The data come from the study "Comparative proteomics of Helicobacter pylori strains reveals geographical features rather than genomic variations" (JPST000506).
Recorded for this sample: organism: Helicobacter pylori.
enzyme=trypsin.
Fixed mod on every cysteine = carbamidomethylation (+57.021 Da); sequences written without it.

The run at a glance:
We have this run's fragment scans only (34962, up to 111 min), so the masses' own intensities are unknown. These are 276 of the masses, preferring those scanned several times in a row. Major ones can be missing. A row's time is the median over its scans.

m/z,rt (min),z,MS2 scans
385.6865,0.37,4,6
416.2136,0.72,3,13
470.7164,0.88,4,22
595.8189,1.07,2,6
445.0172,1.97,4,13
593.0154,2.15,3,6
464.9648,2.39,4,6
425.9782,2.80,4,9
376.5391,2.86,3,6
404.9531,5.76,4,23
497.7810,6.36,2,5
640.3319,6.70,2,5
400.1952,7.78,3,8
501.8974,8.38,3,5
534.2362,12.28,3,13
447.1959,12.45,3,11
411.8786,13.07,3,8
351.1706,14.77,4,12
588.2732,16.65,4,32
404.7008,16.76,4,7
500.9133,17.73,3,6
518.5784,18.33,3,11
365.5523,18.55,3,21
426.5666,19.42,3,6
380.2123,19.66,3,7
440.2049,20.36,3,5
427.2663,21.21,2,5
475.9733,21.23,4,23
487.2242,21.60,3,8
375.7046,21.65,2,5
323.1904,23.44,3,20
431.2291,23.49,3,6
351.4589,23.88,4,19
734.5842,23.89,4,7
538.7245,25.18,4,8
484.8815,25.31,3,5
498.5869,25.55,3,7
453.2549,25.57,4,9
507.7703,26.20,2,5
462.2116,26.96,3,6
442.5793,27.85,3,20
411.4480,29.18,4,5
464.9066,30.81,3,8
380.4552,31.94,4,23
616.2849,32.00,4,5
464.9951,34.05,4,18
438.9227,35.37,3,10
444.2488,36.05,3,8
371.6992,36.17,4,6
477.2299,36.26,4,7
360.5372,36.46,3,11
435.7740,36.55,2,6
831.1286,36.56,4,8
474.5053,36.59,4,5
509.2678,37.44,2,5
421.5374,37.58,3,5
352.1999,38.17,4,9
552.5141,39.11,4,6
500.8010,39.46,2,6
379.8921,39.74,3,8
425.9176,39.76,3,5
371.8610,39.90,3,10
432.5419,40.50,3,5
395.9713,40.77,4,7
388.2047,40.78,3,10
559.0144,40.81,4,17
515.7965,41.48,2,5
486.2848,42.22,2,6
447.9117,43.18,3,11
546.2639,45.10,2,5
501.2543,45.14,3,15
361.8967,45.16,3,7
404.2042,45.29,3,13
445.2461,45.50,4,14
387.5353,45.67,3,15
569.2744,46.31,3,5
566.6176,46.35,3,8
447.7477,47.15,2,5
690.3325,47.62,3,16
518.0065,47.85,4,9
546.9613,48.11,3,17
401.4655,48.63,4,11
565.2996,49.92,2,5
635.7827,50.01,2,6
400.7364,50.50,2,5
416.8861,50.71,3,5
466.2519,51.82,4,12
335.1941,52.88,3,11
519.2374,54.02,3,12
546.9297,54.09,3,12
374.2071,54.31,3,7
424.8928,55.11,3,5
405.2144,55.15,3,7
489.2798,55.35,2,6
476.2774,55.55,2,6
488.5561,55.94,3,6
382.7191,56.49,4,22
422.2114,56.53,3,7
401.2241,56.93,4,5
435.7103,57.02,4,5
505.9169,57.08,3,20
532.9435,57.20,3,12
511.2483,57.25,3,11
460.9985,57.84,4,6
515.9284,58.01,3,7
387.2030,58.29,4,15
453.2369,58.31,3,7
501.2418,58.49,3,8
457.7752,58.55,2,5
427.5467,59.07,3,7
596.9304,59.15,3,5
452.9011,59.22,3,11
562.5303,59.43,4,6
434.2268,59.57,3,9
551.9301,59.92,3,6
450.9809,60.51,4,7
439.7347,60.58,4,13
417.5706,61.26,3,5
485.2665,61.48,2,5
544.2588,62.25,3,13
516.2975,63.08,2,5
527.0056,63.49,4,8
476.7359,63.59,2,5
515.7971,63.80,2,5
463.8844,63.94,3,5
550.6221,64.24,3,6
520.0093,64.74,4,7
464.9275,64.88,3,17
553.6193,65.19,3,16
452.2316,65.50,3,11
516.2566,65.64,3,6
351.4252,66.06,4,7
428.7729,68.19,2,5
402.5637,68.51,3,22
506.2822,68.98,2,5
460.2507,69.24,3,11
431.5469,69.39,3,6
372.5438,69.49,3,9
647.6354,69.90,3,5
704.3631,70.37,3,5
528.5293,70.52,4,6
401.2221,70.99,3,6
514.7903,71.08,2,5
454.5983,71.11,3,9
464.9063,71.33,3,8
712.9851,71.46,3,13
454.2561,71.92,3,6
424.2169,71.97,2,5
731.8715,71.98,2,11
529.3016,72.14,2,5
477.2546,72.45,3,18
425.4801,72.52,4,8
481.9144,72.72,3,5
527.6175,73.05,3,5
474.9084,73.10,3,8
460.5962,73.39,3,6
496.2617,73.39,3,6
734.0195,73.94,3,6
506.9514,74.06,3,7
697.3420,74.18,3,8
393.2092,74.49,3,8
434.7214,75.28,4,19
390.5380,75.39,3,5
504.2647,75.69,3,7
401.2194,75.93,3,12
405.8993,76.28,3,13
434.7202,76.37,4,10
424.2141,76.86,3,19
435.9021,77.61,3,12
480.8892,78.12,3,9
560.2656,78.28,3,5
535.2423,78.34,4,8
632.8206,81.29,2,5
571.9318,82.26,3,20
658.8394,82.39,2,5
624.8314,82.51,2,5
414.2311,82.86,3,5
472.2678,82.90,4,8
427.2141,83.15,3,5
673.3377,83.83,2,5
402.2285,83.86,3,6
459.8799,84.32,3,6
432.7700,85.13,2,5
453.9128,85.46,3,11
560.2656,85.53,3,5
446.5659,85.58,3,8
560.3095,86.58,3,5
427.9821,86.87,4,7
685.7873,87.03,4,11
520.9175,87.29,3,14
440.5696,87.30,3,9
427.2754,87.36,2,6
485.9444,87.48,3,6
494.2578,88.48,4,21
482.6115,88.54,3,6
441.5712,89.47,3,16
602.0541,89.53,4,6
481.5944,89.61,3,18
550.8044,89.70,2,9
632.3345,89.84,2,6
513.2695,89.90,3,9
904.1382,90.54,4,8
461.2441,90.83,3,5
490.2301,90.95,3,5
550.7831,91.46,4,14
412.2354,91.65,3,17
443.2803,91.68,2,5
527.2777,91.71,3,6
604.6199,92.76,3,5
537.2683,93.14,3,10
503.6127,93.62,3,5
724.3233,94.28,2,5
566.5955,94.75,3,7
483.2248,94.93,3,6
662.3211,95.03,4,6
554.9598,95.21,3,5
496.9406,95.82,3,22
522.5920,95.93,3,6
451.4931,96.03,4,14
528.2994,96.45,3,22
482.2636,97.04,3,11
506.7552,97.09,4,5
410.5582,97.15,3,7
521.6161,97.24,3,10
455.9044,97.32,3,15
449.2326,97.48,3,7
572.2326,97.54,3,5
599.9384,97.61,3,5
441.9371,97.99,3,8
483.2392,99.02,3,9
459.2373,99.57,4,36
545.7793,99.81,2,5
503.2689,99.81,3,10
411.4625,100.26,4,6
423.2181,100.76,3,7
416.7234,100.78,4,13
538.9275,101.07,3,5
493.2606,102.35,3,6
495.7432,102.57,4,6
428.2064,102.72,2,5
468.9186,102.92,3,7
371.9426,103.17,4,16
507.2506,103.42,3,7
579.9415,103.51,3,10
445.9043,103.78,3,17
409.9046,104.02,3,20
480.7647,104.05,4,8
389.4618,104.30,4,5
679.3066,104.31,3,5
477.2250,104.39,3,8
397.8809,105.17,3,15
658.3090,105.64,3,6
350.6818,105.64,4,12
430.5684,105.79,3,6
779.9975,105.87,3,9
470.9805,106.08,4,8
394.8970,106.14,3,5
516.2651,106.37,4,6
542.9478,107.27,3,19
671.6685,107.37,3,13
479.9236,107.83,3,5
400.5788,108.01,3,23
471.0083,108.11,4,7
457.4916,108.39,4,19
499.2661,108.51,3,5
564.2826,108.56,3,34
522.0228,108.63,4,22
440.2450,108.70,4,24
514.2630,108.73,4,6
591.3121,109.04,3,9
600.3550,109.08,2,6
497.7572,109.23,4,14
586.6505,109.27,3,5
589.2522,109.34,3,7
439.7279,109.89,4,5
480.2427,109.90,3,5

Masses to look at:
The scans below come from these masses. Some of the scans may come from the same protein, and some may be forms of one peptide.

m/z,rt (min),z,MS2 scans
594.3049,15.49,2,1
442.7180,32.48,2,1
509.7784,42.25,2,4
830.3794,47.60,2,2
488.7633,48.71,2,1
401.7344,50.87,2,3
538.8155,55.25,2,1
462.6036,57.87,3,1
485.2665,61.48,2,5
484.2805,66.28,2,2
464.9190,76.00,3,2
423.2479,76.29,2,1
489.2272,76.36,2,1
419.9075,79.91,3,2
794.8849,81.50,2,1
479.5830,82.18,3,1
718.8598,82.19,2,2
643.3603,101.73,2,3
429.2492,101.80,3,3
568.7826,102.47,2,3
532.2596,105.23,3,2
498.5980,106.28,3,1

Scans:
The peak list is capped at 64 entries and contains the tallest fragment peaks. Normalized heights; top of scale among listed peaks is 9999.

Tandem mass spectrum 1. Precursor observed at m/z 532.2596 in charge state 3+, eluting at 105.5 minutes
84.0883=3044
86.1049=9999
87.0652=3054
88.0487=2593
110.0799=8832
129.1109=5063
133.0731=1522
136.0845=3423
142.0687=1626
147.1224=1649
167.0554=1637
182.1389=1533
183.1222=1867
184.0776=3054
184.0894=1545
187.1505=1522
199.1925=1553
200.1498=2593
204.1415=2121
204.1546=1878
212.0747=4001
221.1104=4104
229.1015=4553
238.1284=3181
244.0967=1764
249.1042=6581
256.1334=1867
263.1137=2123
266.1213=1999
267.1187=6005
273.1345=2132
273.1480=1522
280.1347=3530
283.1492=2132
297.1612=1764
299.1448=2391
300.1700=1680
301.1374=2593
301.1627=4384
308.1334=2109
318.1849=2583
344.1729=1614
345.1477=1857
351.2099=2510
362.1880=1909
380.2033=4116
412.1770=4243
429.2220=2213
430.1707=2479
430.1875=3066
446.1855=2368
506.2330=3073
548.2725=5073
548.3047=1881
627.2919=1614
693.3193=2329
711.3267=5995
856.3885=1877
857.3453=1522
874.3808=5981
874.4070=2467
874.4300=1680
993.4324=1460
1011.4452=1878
Peptide matches:
  NNIIEHYYTENGK 0.60
From: SabA N-terminal extracellular adhesion domain-containing protein (B0X41_06135, A0AB36KF49), if the peptide is right
Ions assigned:
| m/z | ion |
|---|---|
| 266.1213 | y5-NH3(2+) |
| 430.1875 | y4-NH3 |
| 506.2330 | y8(2+) |
| 548.2725 | y5 |
| 627.2919 | y10(2+) |
| 693.3193 | y6-H2O |
| 711.3267 | y6 |
| 856.3885 | y7-H2O |
| 874.4070 | y7 |
| 993.4324 | y8-H2O |
| 1011.4452 | y8 |

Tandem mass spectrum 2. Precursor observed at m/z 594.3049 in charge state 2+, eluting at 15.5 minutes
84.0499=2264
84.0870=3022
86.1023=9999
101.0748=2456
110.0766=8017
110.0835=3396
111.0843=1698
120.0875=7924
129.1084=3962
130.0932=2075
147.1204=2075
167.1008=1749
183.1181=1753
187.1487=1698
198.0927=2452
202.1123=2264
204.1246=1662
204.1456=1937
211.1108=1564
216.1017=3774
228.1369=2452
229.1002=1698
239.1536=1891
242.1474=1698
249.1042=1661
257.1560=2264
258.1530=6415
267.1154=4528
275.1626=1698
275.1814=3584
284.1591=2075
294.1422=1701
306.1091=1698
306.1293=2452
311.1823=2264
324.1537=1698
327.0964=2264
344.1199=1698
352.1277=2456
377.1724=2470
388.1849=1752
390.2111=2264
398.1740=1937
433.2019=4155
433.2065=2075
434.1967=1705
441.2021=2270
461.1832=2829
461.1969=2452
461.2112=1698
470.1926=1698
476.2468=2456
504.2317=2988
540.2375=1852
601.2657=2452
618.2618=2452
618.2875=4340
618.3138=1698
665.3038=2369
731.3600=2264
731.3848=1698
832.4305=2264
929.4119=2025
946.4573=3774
Peptide matches:
  GALNTLNNDQK 0.90
From: a variant or close relative of SabA N-terminal extracellular adhesion domain-containing protein (B0X41_06135, A0AB36KF49)
Ions assigned:
| m/z | ion |
|---|---|
| 242.1474 | b3 |
| 504.2317 | y4 |
| 601.2657 | y5-NH3 |
| 618.2875 | y5 |
| 731.3600 | y6 |
| 832.4305 | y7 |
| 929.4119 | y8-NH3 |
| 946.4573 | y8 |

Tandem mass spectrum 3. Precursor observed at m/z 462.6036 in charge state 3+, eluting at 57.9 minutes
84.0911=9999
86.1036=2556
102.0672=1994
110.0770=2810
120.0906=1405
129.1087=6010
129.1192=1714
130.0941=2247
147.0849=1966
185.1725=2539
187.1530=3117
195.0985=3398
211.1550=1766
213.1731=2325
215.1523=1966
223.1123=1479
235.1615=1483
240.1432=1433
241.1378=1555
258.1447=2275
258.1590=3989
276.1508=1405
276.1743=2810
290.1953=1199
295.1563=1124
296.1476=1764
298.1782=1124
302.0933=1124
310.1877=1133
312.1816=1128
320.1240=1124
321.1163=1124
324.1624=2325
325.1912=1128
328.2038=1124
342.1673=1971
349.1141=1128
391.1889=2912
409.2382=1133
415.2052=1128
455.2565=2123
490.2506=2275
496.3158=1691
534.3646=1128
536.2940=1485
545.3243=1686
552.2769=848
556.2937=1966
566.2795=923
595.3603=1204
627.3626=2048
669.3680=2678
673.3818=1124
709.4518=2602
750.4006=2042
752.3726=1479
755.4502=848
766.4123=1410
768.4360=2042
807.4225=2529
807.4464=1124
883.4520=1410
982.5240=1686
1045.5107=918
Peptide matches:
  KVITHGFIVDEK 0.90
From: Isoleucine--tRNA ligase (ileS, P56456)
Ions assigned:
| m/z | ion |
|---|---|
| 258.1447 | y2-H2O |
| 276.1508 | y2 |
| 310.1877 | b6-NH3(2+) |
| 391.1889 | y3 |
| 490.2506 | y4 |
| 750.4006 | y6 |
| 766.4123 | b7-NH3 |
| 807.4225 | y7 |
| 1045.5107 | y9 |

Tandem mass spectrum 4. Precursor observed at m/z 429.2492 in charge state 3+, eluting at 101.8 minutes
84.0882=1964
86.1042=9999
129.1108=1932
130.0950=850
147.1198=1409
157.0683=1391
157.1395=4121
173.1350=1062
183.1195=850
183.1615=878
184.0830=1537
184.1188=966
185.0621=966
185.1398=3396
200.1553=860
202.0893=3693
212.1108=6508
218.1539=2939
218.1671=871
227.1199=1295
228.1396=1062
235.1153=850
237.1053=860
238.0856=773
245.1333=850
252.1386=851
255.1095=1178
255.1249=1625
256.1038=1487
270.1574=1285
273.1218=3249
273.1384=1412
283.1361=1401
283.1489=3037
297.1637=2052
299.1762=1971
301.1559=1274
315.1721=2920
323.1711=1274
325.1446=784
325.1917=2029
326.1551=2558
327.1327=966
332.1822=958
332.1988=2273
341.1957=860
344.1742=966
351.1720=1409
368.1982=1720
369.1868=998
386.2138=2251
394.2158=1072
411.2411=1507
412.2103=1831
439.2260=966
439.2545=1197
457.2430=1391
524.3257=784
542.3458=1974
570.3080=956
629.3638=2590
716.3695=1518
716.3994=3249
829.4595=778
Peptide matches:
  AINSAISSLPNAK 0.98
From: SabA N-terminal extracellular adhesion domain-containing protein (B0X41_06135, A0AB36KF49)
Ions assigned:
| m/z | ion |
|---|---|
| 218.1539 | y2 |
| 299.1762 | b3 |
| 315.1721 | y3-NH3 |
| 332.1988 | y3 |
| 368.1982 | b4-H2O |
| 369.1868 | b4-NH3 |
| 386.2138 | b4 |
| 411.2411 | y4-H2O |
| 439.2260 | b5-H2O |
| 457.2430 | b5 |
| 542.3458 | y5 |
| 629.3638 | y6 |
| 716.3994 | y7 |

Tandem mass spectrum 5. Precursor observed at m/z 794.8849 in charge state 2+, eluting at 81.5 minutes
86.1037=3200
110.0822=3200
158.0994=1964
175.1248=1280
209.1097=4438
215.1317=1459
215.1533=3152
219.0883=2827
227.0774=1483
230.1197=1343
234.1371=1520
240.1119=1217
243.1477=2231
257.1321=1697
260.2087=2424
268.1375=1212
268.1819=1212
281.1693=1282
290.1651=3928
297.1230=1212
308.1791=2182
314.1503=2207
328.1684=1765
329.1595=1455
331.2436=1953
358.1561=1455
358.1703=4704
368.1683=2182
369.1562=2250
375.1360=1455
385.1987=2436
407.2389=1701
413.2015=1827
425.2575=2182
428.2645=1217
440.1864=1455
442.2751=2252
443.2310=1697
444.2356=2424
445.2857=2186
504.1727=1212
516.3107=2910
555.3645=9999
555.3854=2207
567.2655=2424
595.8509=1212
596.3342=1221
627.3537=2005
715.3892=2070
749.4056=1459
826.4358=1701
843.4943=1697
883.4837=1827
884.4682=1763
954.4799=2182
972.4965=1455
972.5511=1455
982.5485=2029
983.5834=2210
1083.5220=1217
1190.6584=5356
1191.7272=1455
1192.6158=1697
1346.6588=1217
Peptide matches:
  LEDMQEQAQANALK 0.90
From: Sodium:calcium antiporter (BB468_04475, A0AB36S3F7)
Ions assigned:
| m/z | ion |
|---|---|
| 358.1561 | b3 |
| 445.2857 | y4 |
| 516.3107 | y5 |
| 627.3537 | y6-NH3 |
| 826.4358 | y8-NH3 |
| 954.4799 | y9-H2O |
| 972.4965 | y9 |
| 1083.5220 | y10-NH3 |
| 1346.6588 | y12 |

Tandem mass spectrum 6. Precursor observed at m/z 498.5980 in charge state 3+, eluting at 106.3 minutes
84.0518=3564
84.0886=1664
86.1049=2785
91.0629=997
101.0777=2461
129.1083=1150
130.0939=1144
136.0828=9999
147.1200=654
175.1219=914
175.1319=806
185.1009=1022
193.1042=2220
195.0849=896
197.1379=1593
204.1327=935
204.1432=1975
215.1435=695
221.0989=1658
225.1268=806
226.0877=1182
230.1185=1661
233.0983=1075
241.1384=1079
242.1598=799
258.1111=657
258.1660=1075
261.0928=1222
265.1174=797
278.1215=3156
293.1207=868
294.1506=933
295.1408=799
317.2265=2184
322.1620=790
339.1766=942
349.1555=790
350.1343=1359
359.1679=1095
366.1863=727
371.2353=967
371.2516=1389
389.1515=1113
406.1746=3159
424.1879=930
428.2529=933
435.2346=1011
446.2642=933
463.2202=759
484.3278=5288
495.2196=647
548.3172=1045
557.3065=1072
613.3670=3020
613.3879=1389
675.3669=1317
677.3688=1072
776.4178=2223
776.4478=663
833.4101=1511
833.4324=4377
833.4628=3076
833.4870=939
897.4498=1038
Peptide matches:
  YNQLQATTQELGK 0.90
From: a variant or close relative of SabA N-terminal extracellular adhesion domain-containing protein (B0X41_06135, A0AB36KF49)
Ions assigned:
| m/z | ion |
|---|---|
| 204.1327 | y2 |
| 389.1515 | b3-NH3 |
| 406.1746 | b3 |
| 428.2529 | y4-H2O |
| 446.2642 | y4 |
| 675.3669 | y6 |
| 776.4178 | y7 |

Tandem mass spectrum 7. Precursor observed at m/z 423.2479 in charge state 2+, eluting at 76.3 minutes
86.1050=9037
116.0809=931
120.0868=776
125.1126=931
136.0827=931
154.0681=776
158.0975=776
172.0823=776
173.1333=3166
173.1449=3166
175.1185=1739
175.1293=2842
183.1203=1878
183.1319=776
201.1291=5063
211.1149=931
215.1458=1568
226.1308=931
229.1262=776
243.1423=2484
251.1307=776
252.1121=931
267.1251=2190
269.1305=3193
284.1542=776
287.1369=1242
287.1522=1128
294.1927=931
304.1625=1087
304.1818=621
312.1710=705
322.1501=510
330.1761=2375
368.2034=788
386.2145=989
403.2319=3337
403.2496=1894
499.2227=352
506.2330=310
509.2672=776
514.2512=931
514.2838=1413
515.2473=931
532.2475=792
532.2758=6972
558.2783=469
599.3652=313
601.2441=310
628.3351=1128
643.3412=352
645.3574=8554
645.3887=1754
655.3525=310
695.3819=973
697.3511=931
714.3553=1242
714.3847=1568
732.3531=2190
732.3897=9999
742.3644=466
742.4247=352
Peptide matches:
  LSLEVER 0.98
From: DUF3971 domain-containing protein (F7218_05790, A0A7K1P0Y6)
Ions assigned:
| m/z | ion |
|---|---|
| 175.1185 | y1 |
| 287.1369 | y2-NH3 |
| 304.1625 | y2 |
| 403.2319 | y3 |
| 515.2473 | y4-NH3 |
| 532.2758 | y4 |
| 628.3351 | y5-NH3 |
| 645.3574 | y5 |
| 714.3847 | y6-H2O |
| 732.3897 | y6 |

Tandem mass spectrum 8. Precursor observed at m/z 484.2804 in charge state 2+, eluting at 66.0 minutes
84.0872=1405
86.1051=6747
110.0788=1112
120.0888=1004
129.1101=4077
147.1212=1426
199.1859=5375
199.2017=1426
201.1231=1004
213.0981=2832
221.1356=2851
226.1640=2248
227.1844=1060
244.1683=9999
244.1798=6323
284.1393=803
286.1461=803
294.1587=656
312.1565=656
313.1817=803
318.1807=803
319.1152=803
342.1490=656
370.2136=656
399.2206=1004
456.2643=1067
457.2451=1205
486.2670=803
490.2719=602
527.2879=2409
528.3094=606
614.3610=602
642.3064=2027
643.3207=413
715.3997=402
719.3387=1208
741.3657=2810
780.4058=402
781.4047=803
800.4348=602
Peptide matches:
  LIVDAPDPK 0.99
From: Sodium:calcium antiporter (BB468_04475, A0AB36S3F7)
Ions assigned:
| m/z | ion |
|---|---|
| 244.1683 | y2 |
| 399.2206 | internal-IVDA |
| 527.2879 | y5 |
| 642.3064 | y6 |
| 741.3657 | y7 |

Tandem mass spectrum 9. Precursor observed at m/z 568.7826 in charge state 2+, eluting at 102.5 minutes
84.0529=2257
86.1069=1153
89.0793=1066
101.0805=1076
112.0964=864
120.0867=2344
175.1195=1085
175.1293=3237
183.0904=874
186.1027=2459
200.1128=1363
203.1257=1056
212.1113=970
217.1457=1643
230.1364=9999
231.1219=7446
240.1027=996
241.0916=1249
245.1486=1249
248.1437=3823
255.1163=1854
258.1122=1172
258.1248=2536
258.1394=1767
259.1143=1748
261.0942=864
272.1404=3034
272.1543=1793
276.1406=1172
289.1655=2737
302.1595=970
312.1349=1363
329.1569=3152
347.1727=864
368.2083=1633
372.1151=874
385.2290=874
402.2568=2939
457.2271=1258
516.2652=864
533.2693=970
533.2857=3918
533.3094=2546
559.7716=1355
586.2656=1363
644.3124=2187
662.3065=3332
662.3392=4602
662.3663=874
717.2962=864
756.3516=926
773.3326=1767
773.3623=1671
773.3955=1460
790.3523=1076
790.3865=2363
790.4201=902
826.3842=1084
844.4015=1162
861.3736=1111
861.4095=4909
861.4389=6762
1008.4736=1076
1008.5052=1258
Peptide matches:
  QFAQEMLNR 0.99
From: SabA N-terminal extracellular adhesion domain-containing protein (B0X41_06135, A0AB36KF49)
Ions assigned:
| m/z | ion |
|---|---|
| 175.1195 | y1 |
| 248.1437 | a2 |
| 258.1248 | b2-H2O |
| 259.1143 | b2-NH3 |
| 272.1404 | y2-NH3 |
| 276.1406 | b2 |
| 289.1655 | y2 |
| 329.1569 | b3-H2O |
| 347.1727 | b3 |
| 385.2290 | y3-NH3 |
| 402.2568 | y3 |
| 457.2271 | b4-H2O |
| 516.2652 | y4-NH3 |
| 533.2857 | y4 |
| 559.7716 | precursor-H2O(2+) |
| 586.2656 | b5-H2O |
| 644.3124 | y5-H2O |
| 662.3392 | y5 |
| 717.2962 | b6-H2O |
| 773.3623 | y6-NH3 |
| 790.3865 | y6 |
| 844.4015 | y7-NH3 |
| 861.4389 | y7 |
| 1008.5052 | y8 |

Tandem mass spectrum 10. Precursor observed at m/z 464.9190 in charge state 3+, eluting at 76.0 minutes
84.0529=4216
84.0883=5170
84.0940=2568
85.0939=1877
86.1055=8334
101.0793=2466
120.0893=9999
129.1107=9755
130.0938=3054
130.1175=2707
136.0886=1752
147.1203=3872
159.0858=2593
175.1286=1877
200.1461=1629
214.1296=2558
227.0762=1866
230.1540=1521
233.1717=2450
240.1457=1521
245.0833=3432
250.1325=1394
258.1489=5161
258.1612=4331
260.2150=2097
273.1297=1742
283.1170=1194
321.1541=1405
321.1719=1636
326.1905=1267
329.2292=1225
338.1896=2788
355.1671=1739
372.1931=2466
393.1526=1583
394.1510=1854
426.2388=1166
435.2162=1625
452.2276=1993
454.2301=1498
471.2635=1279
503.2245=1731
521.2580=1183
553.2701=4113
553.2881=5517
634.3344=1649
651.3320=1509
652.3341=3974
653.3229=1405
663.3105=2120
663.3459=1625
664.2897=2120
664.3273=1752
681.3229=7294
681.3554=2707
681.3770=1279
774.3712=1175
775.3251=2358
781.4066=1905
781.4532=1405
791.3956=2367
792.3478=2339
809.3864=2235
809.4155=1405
Peptide matches:
  TGVVNIQQTNYR 0.99
From: SabA N-terminal extracellular adhesion domain-containing protein (B0X41_06135, A0AB36KF49)
Ions assigned:
| m/z | ion |
|---|---|
| 230.1540 | a3 |
| 258.1489 | b3 |
| 321.1541 | y2-NH3 |
| 452.2276 | y3 |
| 454.2301 | b5-NH3 |
| 471.2635 | b5 |
| 553.2701 | y4 |
| 663.3105 | y5-H2O |
| 681.3229 | y5 |
| 792.3478 | y6-NH3 |
| 809.3864 | y6 |

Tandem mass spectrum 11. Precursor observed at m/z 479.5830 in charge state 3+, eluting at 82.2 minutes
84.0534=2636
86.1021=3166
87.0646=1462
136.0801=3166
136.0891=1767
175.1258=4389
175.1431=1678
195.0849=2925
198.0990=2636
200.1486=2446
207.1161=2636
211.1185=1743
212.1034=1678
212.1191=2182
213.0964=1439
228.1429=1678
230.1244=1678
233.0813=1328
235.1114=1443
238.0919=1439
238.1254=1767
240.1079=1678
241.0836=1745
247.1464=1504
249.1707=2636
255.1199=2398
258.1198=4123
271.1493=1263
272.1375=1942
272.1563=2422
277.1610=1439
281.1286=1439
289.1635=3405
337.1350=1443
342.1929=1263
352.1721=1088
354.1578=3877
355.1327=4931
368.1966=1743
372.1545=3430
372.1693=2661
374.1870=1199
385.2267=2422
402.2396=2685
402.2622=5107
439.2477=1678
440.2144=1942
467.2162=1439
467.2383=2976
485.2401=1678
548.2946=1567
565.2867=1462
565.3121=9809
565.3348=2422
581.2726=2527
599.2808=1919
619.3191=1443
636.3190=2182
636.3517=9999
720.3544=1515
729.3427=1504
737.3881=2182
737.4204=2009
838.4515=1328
Peptide matches:
  QENLNTTAYINR 0.99
From: Sodium:calcium antiporter (BB468_04475, A0AB36S3F7)
Ions assigned:
| m/z | ion |
|---|---|
| 241.0836 | b2-NH3 |
| 272.1375 | y2-NH3 |
| 289.1635 | y2 |
| 355.1327 | b3-NH3 |
| 372.1545 | b3 |
| 385.2267 | y3-NH3 |
| 485.2401 | b4 |
| 548.2946 | y4-NH3 |
| 565.3121 | y4 |
| 581.2726 | b5-H2O |
| 599.2808 | b5 |
| 619.3191 | y5-NH3 |
| 636.3517 | y5 |
| 737.3881 | y6 |
| 838.4515 | y7 |

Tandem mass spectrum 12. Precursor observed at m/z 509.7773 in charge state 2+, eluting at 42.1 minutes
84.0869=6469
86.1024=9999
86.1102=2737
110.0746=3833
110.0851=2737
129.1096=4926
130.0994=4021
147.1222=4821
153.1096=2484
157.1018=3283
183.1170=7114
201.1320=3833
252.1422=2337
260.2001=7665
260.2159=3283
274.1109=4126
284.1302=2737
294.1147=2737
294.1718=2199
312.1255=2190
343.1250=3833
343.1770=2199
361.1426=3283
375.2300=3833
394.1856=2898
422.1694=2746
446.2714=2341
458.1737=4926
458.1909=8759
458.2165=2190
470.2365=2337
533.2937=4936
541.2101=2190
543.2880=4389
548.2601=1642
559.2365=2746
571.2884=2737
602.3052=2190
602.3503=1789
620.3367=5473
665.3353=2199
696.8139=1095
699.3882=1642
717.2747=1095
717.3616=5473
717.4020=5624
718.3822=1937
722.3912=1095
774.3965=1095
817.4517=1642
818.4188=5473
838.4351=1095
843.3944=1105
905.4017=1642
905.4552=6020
Peptide matches:
  ISTPSSADLK 0.99
From: DUF3971 domain-containing protein (F7218_05790, A0A7K1P0Y6)
Ions assigned:
| m/z | ion |
|---|---|
| 183.1170 | b2-H2O |
| 260.2001 | y2 |
| 375.2300 | y3 |
| 446.2714 | y4 |
| 533.2937 | y5 |
| 602.3052 | y6-H2O |
| 620.3367 | y6 |
| 818.4188 | y8 |
| 905.4552 | y9 |

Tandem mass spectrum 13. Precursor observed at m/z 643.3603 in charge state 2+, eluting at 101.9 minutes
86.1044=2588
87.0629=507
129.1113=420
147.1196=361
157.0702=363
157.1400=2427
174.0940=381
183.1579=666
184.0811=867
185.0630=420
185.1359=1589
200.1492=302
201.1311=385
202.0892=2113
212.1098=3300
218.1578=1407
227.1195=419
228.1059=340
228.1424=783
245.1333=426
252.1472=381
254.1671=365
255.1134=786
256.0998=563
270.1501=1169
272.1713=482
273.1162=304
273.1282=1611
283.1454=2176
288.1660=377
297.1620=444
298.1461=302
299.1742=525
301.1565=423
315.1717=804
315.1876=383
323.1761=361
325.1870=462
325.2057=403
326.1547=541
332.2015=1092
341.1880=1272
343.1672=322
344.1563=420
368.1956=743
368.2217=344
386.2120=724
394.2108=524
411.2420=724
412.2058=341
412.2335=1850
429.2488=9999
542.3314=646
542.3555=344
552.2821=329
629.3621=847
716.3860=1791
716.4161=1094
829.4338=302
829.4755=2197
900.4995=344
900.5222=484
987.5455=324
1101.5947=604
Same neutral mass as scan 4, at another charge and at about the same time. The peaks in common include that scan's b3, y6 and y7.
Peptide matches:
  AINSAISSLPNAK 0.99
From: SabA N-terminal extracellular adhesion domain-containing protein (B0X41_06135, A0AB36KF49)
Ions assigned:
| m/z | ion |
|---|---|
| 299.1742 | b3 |
| 315.1717 | y3-NH3 |
| 315.1876 | y6(2+) |
| 325.1870 | internal-LPN |
| 368.1956 | b4-H2O |
| 429.2488 | y4 |
| 542.3314 | y5 |
| 629.3621 | y6 |
| 716.3860 | y7 |
| 829.4755 | y8 |
| 900.5222 | y9 |
| 987.5455 | y10 |
| 1101.5947 | y11 |

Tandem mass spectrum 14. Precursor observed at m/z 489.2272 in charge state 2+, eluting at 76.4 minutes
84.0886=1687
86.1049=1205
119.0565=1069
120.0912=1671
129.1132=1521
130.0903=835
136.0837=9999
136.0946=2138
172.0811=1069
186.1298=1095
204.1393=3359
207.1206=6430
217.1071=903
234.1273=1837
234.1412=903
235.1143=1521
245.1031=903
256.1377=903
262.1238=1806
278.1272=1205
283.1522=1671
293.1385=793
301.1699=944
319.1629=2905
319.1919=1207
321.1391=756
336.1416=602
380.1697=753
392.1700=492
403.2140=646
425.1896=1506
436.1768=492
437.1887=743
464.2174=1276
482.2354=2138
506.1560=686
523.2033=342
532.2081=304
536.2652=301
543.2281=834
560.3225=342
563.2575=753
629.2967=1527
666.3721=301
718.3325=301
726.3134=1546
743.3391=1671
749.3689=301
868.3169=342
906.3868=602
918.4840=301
Peptide matches:
  AYNFYDGK 0.90
From: DUF2147 domain-containing protein (B0X64_04370, A0A2A6WLZ8)
Ions assigned:
| m/z | ion |
|---|---|
| 319.1629 | y3 |
| 464.2174 | y4-H2O |
| 629.2967 | y5 |
| 726.3134 | y6-NH3 |
| 743.3391 | y6 |
| 906.3868 | y7 |

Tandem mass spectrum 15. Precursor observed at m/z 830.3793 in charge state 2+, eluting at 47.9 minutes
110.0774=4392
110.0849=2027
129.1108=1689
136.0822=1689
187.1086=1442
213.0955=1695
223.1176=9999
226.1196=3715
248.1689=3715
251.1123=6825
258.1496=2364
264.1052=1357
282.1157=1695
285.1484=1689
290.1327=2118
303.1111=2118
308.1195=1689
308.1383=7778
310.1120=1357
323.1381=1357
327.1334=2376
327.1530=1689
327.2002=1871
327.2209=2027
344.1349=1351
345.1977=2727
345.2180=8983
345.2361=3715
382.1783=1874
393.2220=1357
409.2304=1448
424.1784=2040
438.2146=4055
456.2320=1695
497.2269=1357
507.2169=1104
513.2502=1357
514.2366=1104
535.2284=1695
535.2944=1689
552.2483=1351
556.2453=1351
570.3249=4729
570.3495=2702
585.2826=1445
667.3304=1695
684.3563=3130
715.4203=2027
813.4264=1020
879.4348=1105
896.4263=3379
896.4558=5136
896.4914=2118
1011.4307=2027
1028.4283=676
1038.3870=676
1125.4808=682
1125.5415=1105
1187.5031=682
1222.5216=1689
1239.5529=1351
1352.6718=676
Peptide matches:
  SYGLNNDPDNPQPTK 0.99
From: DUF3971 domain-containing protein (F7218_05790, A0A7K1P0Y6)
Ions assigned:
| m/z | ion |
|---|---|
| 308.1195 | b3 |
| 327.2002 | y3-H2O |
| 345.2180 | y3 |
| 497.2269 | y9-H2O(2+) |
| 570.3249 | y5 |
| 667.3304 | y6-NH3 |
| 684.3563 | y6 |
| 879.4348 | y8-NH3 |
| 896.4558 | y8 |
| 1187.5031 | b11 |
| 1222.5216 | y11-NH3 |
| 1239.5529 | y11 |

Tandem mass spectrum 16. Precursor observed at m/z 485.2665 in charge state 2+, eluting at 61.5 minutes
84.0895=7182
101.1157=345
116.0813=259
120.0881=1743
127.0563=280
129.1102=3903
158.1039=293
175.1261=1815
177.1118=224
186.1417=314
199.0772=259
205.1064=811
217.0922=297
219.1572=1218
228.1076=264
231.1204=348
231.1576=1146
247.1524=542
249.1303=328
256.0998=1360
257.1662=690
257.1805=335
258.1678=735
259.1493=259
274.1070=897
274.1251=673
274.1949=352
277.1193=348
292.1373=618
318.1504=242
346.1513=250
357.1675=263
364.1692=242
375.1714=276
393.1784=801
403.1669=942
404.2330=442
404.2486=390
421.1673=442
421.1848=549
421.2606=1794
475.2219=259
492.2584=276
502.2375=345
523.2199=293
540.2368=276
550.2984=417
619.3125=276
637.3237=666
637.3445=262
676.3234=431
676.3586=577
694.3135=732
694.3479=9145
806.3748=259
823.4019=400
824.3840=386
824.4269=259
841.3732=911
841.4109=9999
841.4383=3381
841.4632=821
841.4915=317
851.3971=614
Peptide matches:
  KFGSEFVR 0.99
From: Large ribosomal subunit protein bL27 (rpmA, P56050)
Ions assigned:
| m/z | ion |
|---|---|
| 404.2330 | y3-NH3 |
| 421.1673 | internal-FGSE |
| 421.2606 | y3 |
| 550.2984 | y4 |
| 619.3125 | y5-H2O |
| 637.3237 | y5 |
| 694.3479 | y6 |
| 823.4019 | y7-H2O |
| 824.3840 | y7-NH3 |
| 841.4109 | y7 |

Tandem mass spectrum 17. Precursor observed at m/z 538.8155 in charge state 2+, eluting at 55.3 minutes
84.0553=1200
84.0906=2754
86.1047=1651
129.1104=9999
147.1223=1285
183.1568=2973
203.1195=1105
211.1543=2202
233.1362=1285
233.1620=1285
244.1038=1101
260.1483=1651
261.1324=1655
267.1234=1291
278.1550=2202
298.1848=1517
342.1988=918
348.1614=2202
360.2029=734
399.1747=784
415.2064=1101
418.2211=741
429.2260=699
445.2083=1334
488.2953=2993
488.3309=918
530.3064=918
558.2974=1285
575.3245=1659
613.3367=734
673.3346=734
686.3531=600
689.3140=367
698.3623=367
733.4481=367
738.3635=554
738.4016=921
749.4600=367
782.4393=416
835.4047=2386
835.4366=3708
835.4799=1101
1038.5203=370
Peptide matches:
  IKPYSPIMK 0.98
From: DUF3971 domain-containing protein (F7218_05790, A0A7K1P0Y6)
Ions assigned:
| m/z | ion |
|---|---|
| 278.1550 | y2 |
| 418.2211 | y7(2+) |
| 445.2083 | internal-PYSP |
| 488.2953 | y4 |
| 530.3064 | precursor-NH3(2+) |
| 558.2974 | y5-NH3 |
| 575.3245 | y5 |
| 782.4393 | b7-NH3 |
| 835.4366 | y7 |

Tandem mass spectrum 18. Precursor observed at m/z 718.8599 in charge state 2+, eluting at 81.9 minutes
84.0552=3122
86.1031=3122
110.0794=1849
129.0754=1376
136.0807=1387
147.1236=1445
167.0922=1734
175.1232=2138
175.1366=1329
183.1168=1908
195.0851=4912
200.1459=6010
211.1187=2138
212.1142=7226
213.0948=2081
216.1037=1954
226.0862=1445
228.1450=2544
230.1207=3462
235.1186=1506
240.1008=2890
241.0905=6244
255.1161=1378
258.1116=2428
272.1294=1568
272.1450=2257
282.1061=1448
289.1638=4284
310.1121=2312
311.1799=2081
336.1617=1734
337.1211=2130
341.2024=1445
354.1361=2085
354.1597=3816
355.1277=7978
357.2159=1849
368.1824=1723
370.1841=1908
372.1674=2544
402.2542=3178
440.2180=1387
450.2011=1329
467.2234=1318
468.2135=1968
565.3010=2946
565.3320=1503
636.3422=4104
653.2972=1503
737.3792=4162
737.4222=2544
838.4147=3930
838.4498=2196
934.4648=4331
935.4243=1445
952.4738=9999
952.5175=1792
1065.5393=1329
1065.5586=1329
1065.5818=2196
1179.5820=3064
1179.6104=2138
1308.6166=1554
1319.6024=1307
Same neutral mass as scan 11, at another charge and at about the same time. Recurring here: that scan's y2, y4, y5 and y7.
Peptide matches:
  QENLNTTAYINR 0.99
From: Sodium:calcium antiporter (BB468_04475, A0AB36S3F7)
Ions assigned:
| m/z | ion |
|---|---|
| 240.1008 | b2-H2O |
| 258.1116 | b2 |
| 289.1638 | y2 |
| 354.1361 | b3-H2O |
| 355.1277 | b3-NH3 |
| 467.2234 | b4-H2O |
| 468.2135 | b4-NH3 |
| 565.3010 | y4 |
| 636.3422 | y5 |
| 838.4498 | y7 |
| 934.4648 | y8-H2O |
| 952.4738 | y8 |
| 1065.5586 | y9 |
| 1179.6104 | y10 |

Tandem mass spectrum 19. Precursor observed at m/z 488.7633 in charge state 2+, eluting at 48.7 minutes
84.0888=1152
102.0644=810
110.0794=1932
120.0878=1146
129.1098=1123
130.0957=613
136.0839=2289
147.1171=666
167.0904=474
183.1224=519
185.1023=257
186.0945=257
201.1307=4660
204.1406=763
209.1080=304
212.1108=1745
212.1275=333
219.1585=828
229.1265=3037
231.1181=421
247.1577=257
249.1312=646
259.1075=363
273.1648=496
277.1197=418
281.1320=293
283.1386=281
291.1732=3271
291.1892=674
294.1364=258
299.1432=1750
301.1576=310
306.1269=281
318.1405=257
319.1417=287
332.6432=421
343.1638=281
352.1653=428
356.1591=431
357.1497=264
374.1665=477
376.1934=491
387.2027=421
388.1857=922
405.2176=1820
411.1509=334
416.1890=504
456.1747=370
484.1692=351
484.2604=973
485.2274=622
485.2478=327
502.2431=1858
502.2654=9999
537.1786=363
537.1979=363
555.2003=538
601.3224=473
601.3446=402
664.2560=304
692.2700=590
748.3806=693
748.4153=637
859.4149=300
Peptide matches:
  VEFVPNSGK 0.85
From: a variant or close relative of Isoleucine--tRNA ligase (ileS, P56456)
Ions assigned:
| m/z | ion |
|---|---|
| 356.1591 | internal-PNSG |
| 376.1934 | b3 |
| 387.2027 | y4-H2O |
| 388.1857 | y4-NH3 |
| 484.2604 | y5-H2O |
| 485.2274 | y5-NH3 |
| 502.2654 | y5 |
| 601.3224 | y6 |
| 859.4149 | y8-H2O |

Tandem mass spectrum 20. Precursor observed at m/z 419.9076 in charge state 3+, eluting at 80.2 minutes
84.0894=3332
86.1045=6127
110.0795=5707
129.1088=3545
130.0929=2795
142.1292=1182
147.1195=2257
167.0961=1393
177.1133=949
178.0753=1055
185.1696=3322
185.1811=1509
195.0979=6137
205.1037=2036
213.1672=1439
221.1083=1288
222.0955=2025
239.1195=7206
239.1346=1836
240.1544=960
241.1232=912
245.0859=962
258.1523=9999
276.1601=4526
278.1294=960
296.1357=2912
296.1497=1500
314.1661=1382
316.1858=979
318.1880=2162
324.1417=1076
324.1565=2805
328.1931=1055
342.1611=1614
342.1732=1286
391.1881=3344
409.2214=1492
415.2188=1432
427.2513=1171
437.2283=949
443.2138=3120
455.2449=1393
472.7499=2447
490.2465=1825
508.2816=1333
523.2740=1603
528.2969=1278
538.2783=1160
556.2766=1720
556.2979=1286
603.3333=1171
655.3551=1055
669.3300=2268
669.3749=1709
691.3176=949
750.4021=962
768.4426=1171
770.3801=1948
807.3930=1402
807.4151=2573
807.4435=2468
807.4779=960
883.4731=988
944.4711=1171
Against scan 3, this peptide measures about 128.09 Da lighter. Shared peaks include scan 3's y3, y4, y6 and y7.
Peptide matches:
  VITHGFIVDEK 0.99
From: Isoleucine--tRNA ligase (ileS, P56456)
Ions assigned:
| m/z | ion |
|---|---|
| 276.1601 | y2 |
| 391.1881 | y3 |
| 472.7499 | y8(2+) |
| 490.2465 | y4 |
| 508.2816 | b5 |
| 523.2740 | y9(2+) |
| 556.2979 | b10(2+) |
| 603.3333 | y5 |
| 655.3551 | b6 |
| 750.4021 | y6 |
| 768.4426 | b7 |
| 807.4151 | y7 |
| 944.4711 | y8 |

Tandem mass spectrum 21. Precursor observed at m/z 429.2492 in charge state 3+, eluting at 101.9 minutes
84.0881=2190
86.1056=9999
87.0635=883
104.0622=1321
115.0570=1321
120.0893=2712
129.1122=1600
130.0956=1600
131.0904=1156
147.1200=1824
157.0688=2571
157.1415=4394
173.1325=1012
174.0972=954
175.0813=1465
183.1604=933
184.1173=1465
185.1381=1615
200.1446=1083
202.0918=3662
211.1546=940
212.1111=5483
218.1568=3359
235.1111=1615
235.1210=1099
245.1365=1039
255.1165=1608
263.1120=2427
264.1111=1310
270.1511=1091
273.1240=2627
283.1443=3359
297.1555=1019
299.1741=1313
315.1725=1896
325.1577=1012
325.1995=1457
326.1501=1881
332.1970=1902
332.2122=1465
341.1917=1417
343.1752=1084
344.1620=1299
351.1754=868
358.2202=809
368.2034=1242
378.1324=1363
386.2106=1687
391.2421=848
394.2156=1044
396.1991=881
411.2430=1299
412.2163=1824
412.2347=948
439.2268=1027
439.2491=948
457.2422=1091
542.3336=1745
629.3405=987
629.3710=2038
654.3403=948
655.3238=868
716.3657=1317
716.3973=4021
The same precursor as scan 4 and at about the same time. The peaks in common include scan 4's b3, b4, b5, y3, y5, y6 and y7.
Peptide matches:
  AINSAISSLPNAK 0.99
From: SabA N-terminal extracellular adhesion domain-containing protein (B0X41_06135, A0AB36KF49)
Ions assigned:
| m/z | ion |
|---|---|
| 299.1741 | b3 |
| 315.1725 | y3-NH3 |
| 332.1970 | y3 |
| 368.2034 | b4-H2O |
| 386.2106 | b4 |
| 412.2163 | y4-NH3 |
| 439.2268 | b5-H2O |
| 457.2422 | b5 |
| 542.3336 | y5 |
| 629.3710 | y6 |
| 716.3973 | y7 |

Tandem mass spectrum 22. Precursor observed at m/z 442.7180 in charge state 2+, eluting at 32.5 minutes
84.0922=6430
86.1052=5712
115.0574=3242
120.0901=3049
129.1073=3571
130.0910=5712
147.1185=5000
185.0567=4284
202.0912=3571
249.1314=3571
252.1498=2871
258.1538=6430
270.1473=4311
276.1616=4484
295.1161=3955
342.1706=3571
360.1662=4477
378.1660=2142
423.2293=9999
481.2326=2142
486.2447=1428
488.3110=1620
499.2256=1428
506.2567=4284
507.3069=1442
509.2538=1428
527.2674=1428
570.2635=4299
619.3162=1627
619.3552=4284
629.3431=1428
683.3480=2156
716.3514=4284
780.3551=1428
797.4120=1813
Peptide matches:
  SNLM(ox)FEK 0.90
From: Sodium:calcium antiporter (BB468_04475, A0AB36S3F7)
Ions assigned:
| m/z | ion |
|---|---|
| 185.0567 | b2-NH3 |
| 342.1706 | y5(2+) |
| 423.2293 | y3 |
| 570.2635 | y4 |
| 683.3480 | y5 |
| 780.3551 | y6-NH3 |

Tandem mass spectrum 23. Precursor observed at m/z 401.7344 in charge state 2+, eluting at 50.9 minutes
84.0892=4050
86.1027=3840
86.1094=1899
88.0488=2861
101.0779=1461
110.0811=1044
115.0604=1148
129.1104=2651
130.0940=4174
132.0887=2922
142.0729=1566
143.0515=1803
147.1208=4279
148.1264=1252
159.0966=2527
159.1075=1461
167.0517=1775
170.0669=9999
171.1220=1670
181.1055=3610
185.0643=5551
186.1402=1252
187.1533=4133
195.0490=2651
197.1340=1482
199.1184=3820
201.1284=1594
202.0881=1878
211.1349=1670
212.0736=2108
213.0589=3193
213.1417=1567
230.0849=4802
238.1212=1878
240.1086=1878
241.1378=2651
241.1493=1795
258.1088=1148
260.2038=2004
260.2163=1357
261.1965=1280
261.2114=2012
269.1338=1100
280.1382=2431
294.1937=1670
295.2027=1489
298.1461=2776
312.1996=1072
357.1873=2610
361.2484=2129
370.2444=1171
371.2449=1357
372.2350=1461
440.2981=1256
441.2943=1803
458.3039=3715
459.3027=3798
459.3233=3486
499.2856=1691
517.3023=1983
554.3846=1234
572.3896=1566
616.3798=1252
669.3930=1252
Peptide matches: no confident match

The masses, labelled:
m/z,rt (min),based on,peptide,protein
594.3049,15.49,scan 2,GALNTLNNDQK,a variant or close relative of SabA N-terminal extracellular adhesion domain-containing protein (A0AB36KF49)
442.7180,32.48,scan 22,SNLM(ox)FEK,Sodium:calcium antiporter (A0AB36S3F7)
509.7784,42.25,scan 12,ISTPSSADLK,DUF3971 domain-containing protein (A0A7K1P0Y6)
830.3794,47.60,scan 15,SYGLNNDPDNPQPTK,DUF3971 domain-containing protein (A0A7K1P0Y6)
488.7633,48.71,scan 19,VEFVPNSGK,a variant or close relative of ileS
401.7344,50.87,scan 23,not assigned,-
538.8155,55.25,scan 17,IKPYSPIMK,DUF3971 domain-containing protein (A0A7K1P0Y6)
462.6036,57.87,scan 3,KVITHGFIVDEK,ileS
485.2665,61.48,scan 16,KFGSEFVR,rpmA
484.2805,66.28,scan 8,LIVDAPDPK,Sodium:calcium antiporter (A0AB36S3F7)
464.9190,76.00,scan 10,TGVVNIQQTNYR,SabA N-terminal extracellular adhesion domain-containing protein (A0AB36KF49)
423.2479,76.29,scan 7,LSLEVER,DUF3971 domain-containing protein (A0A7K1P0Y6)
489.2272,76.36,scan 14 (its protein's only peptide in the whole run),AYNFYDGK,DUF2147 domain-containing protein (A0A2A6WLZ8) (rests on one peptide)
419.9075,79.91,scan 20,VITHGFIVDEK,ileS
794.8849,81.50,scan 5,LEDMQEQAQANALK,Sodium:calcium antiporter (A0AB36S3F7)
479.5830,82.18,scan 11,QENLNTTAYINR,Sodium:calcium antiporter (A0AB36S3F7)
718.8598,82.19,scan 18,QENLNTTAYINR,Sodium:calcium antiporter (A0AB36S3F7)
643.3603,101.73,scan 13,AINSAISSLPNAK,SabA N-terminal extracellular adhesion domain-containing protein (A0AB36KF49)
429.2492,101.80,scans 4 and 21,AINSAISSLPNAK,SabA N-terminal extracellular adhesion domain-containing protein (A0AB36KF49)
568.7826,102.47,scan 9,QFAQEMLNR,SabA N-terminal extracellular adhesion domain-containing protein (A0AB36KF49)
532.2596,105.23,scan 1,NNIIEHYYTENGK (uncertain),"SabA N-terminal extracellular adhesion domain-containing protein (A0AB36KF49), if the peptide is right"
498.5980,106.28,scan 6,YNQLQATTQELGK,a variant or close relative of SabA N-terminal extracellular adhesion domain-containing protein (A0AB36KF49)

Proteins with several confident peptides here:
- Scans 2, 4, 6, 9, 10, 13 and 21: 5 peptides of SabA N-terminal extracellular adhesion domain-containing protein (B0X41_06135, A0AB36KF49) or of its close relatives. Scan 1 may belong here too.
- Scans 3, 19 and 20: 3 peptides of Isoleucine--tRNA ligase (ileS, P56456) or of its close relatives.
- Scans 5, 8, 11, 18 and 22: 4 peptides of Sodium:calcium antiporter (BB468_04475, A0AB36S3F7). These scans cover residues 104-110, 131-139, 217-230 and 342-353 of its 522 residues.
- Scans 7, 12, 15 and 17: 4 peptides of DUF3971 domain-containing protein (F7218_05790, A0A7K1P0Y6). These scans cover residues 59-65, 359-368, 468-482 and 574-582 of its 977 residues.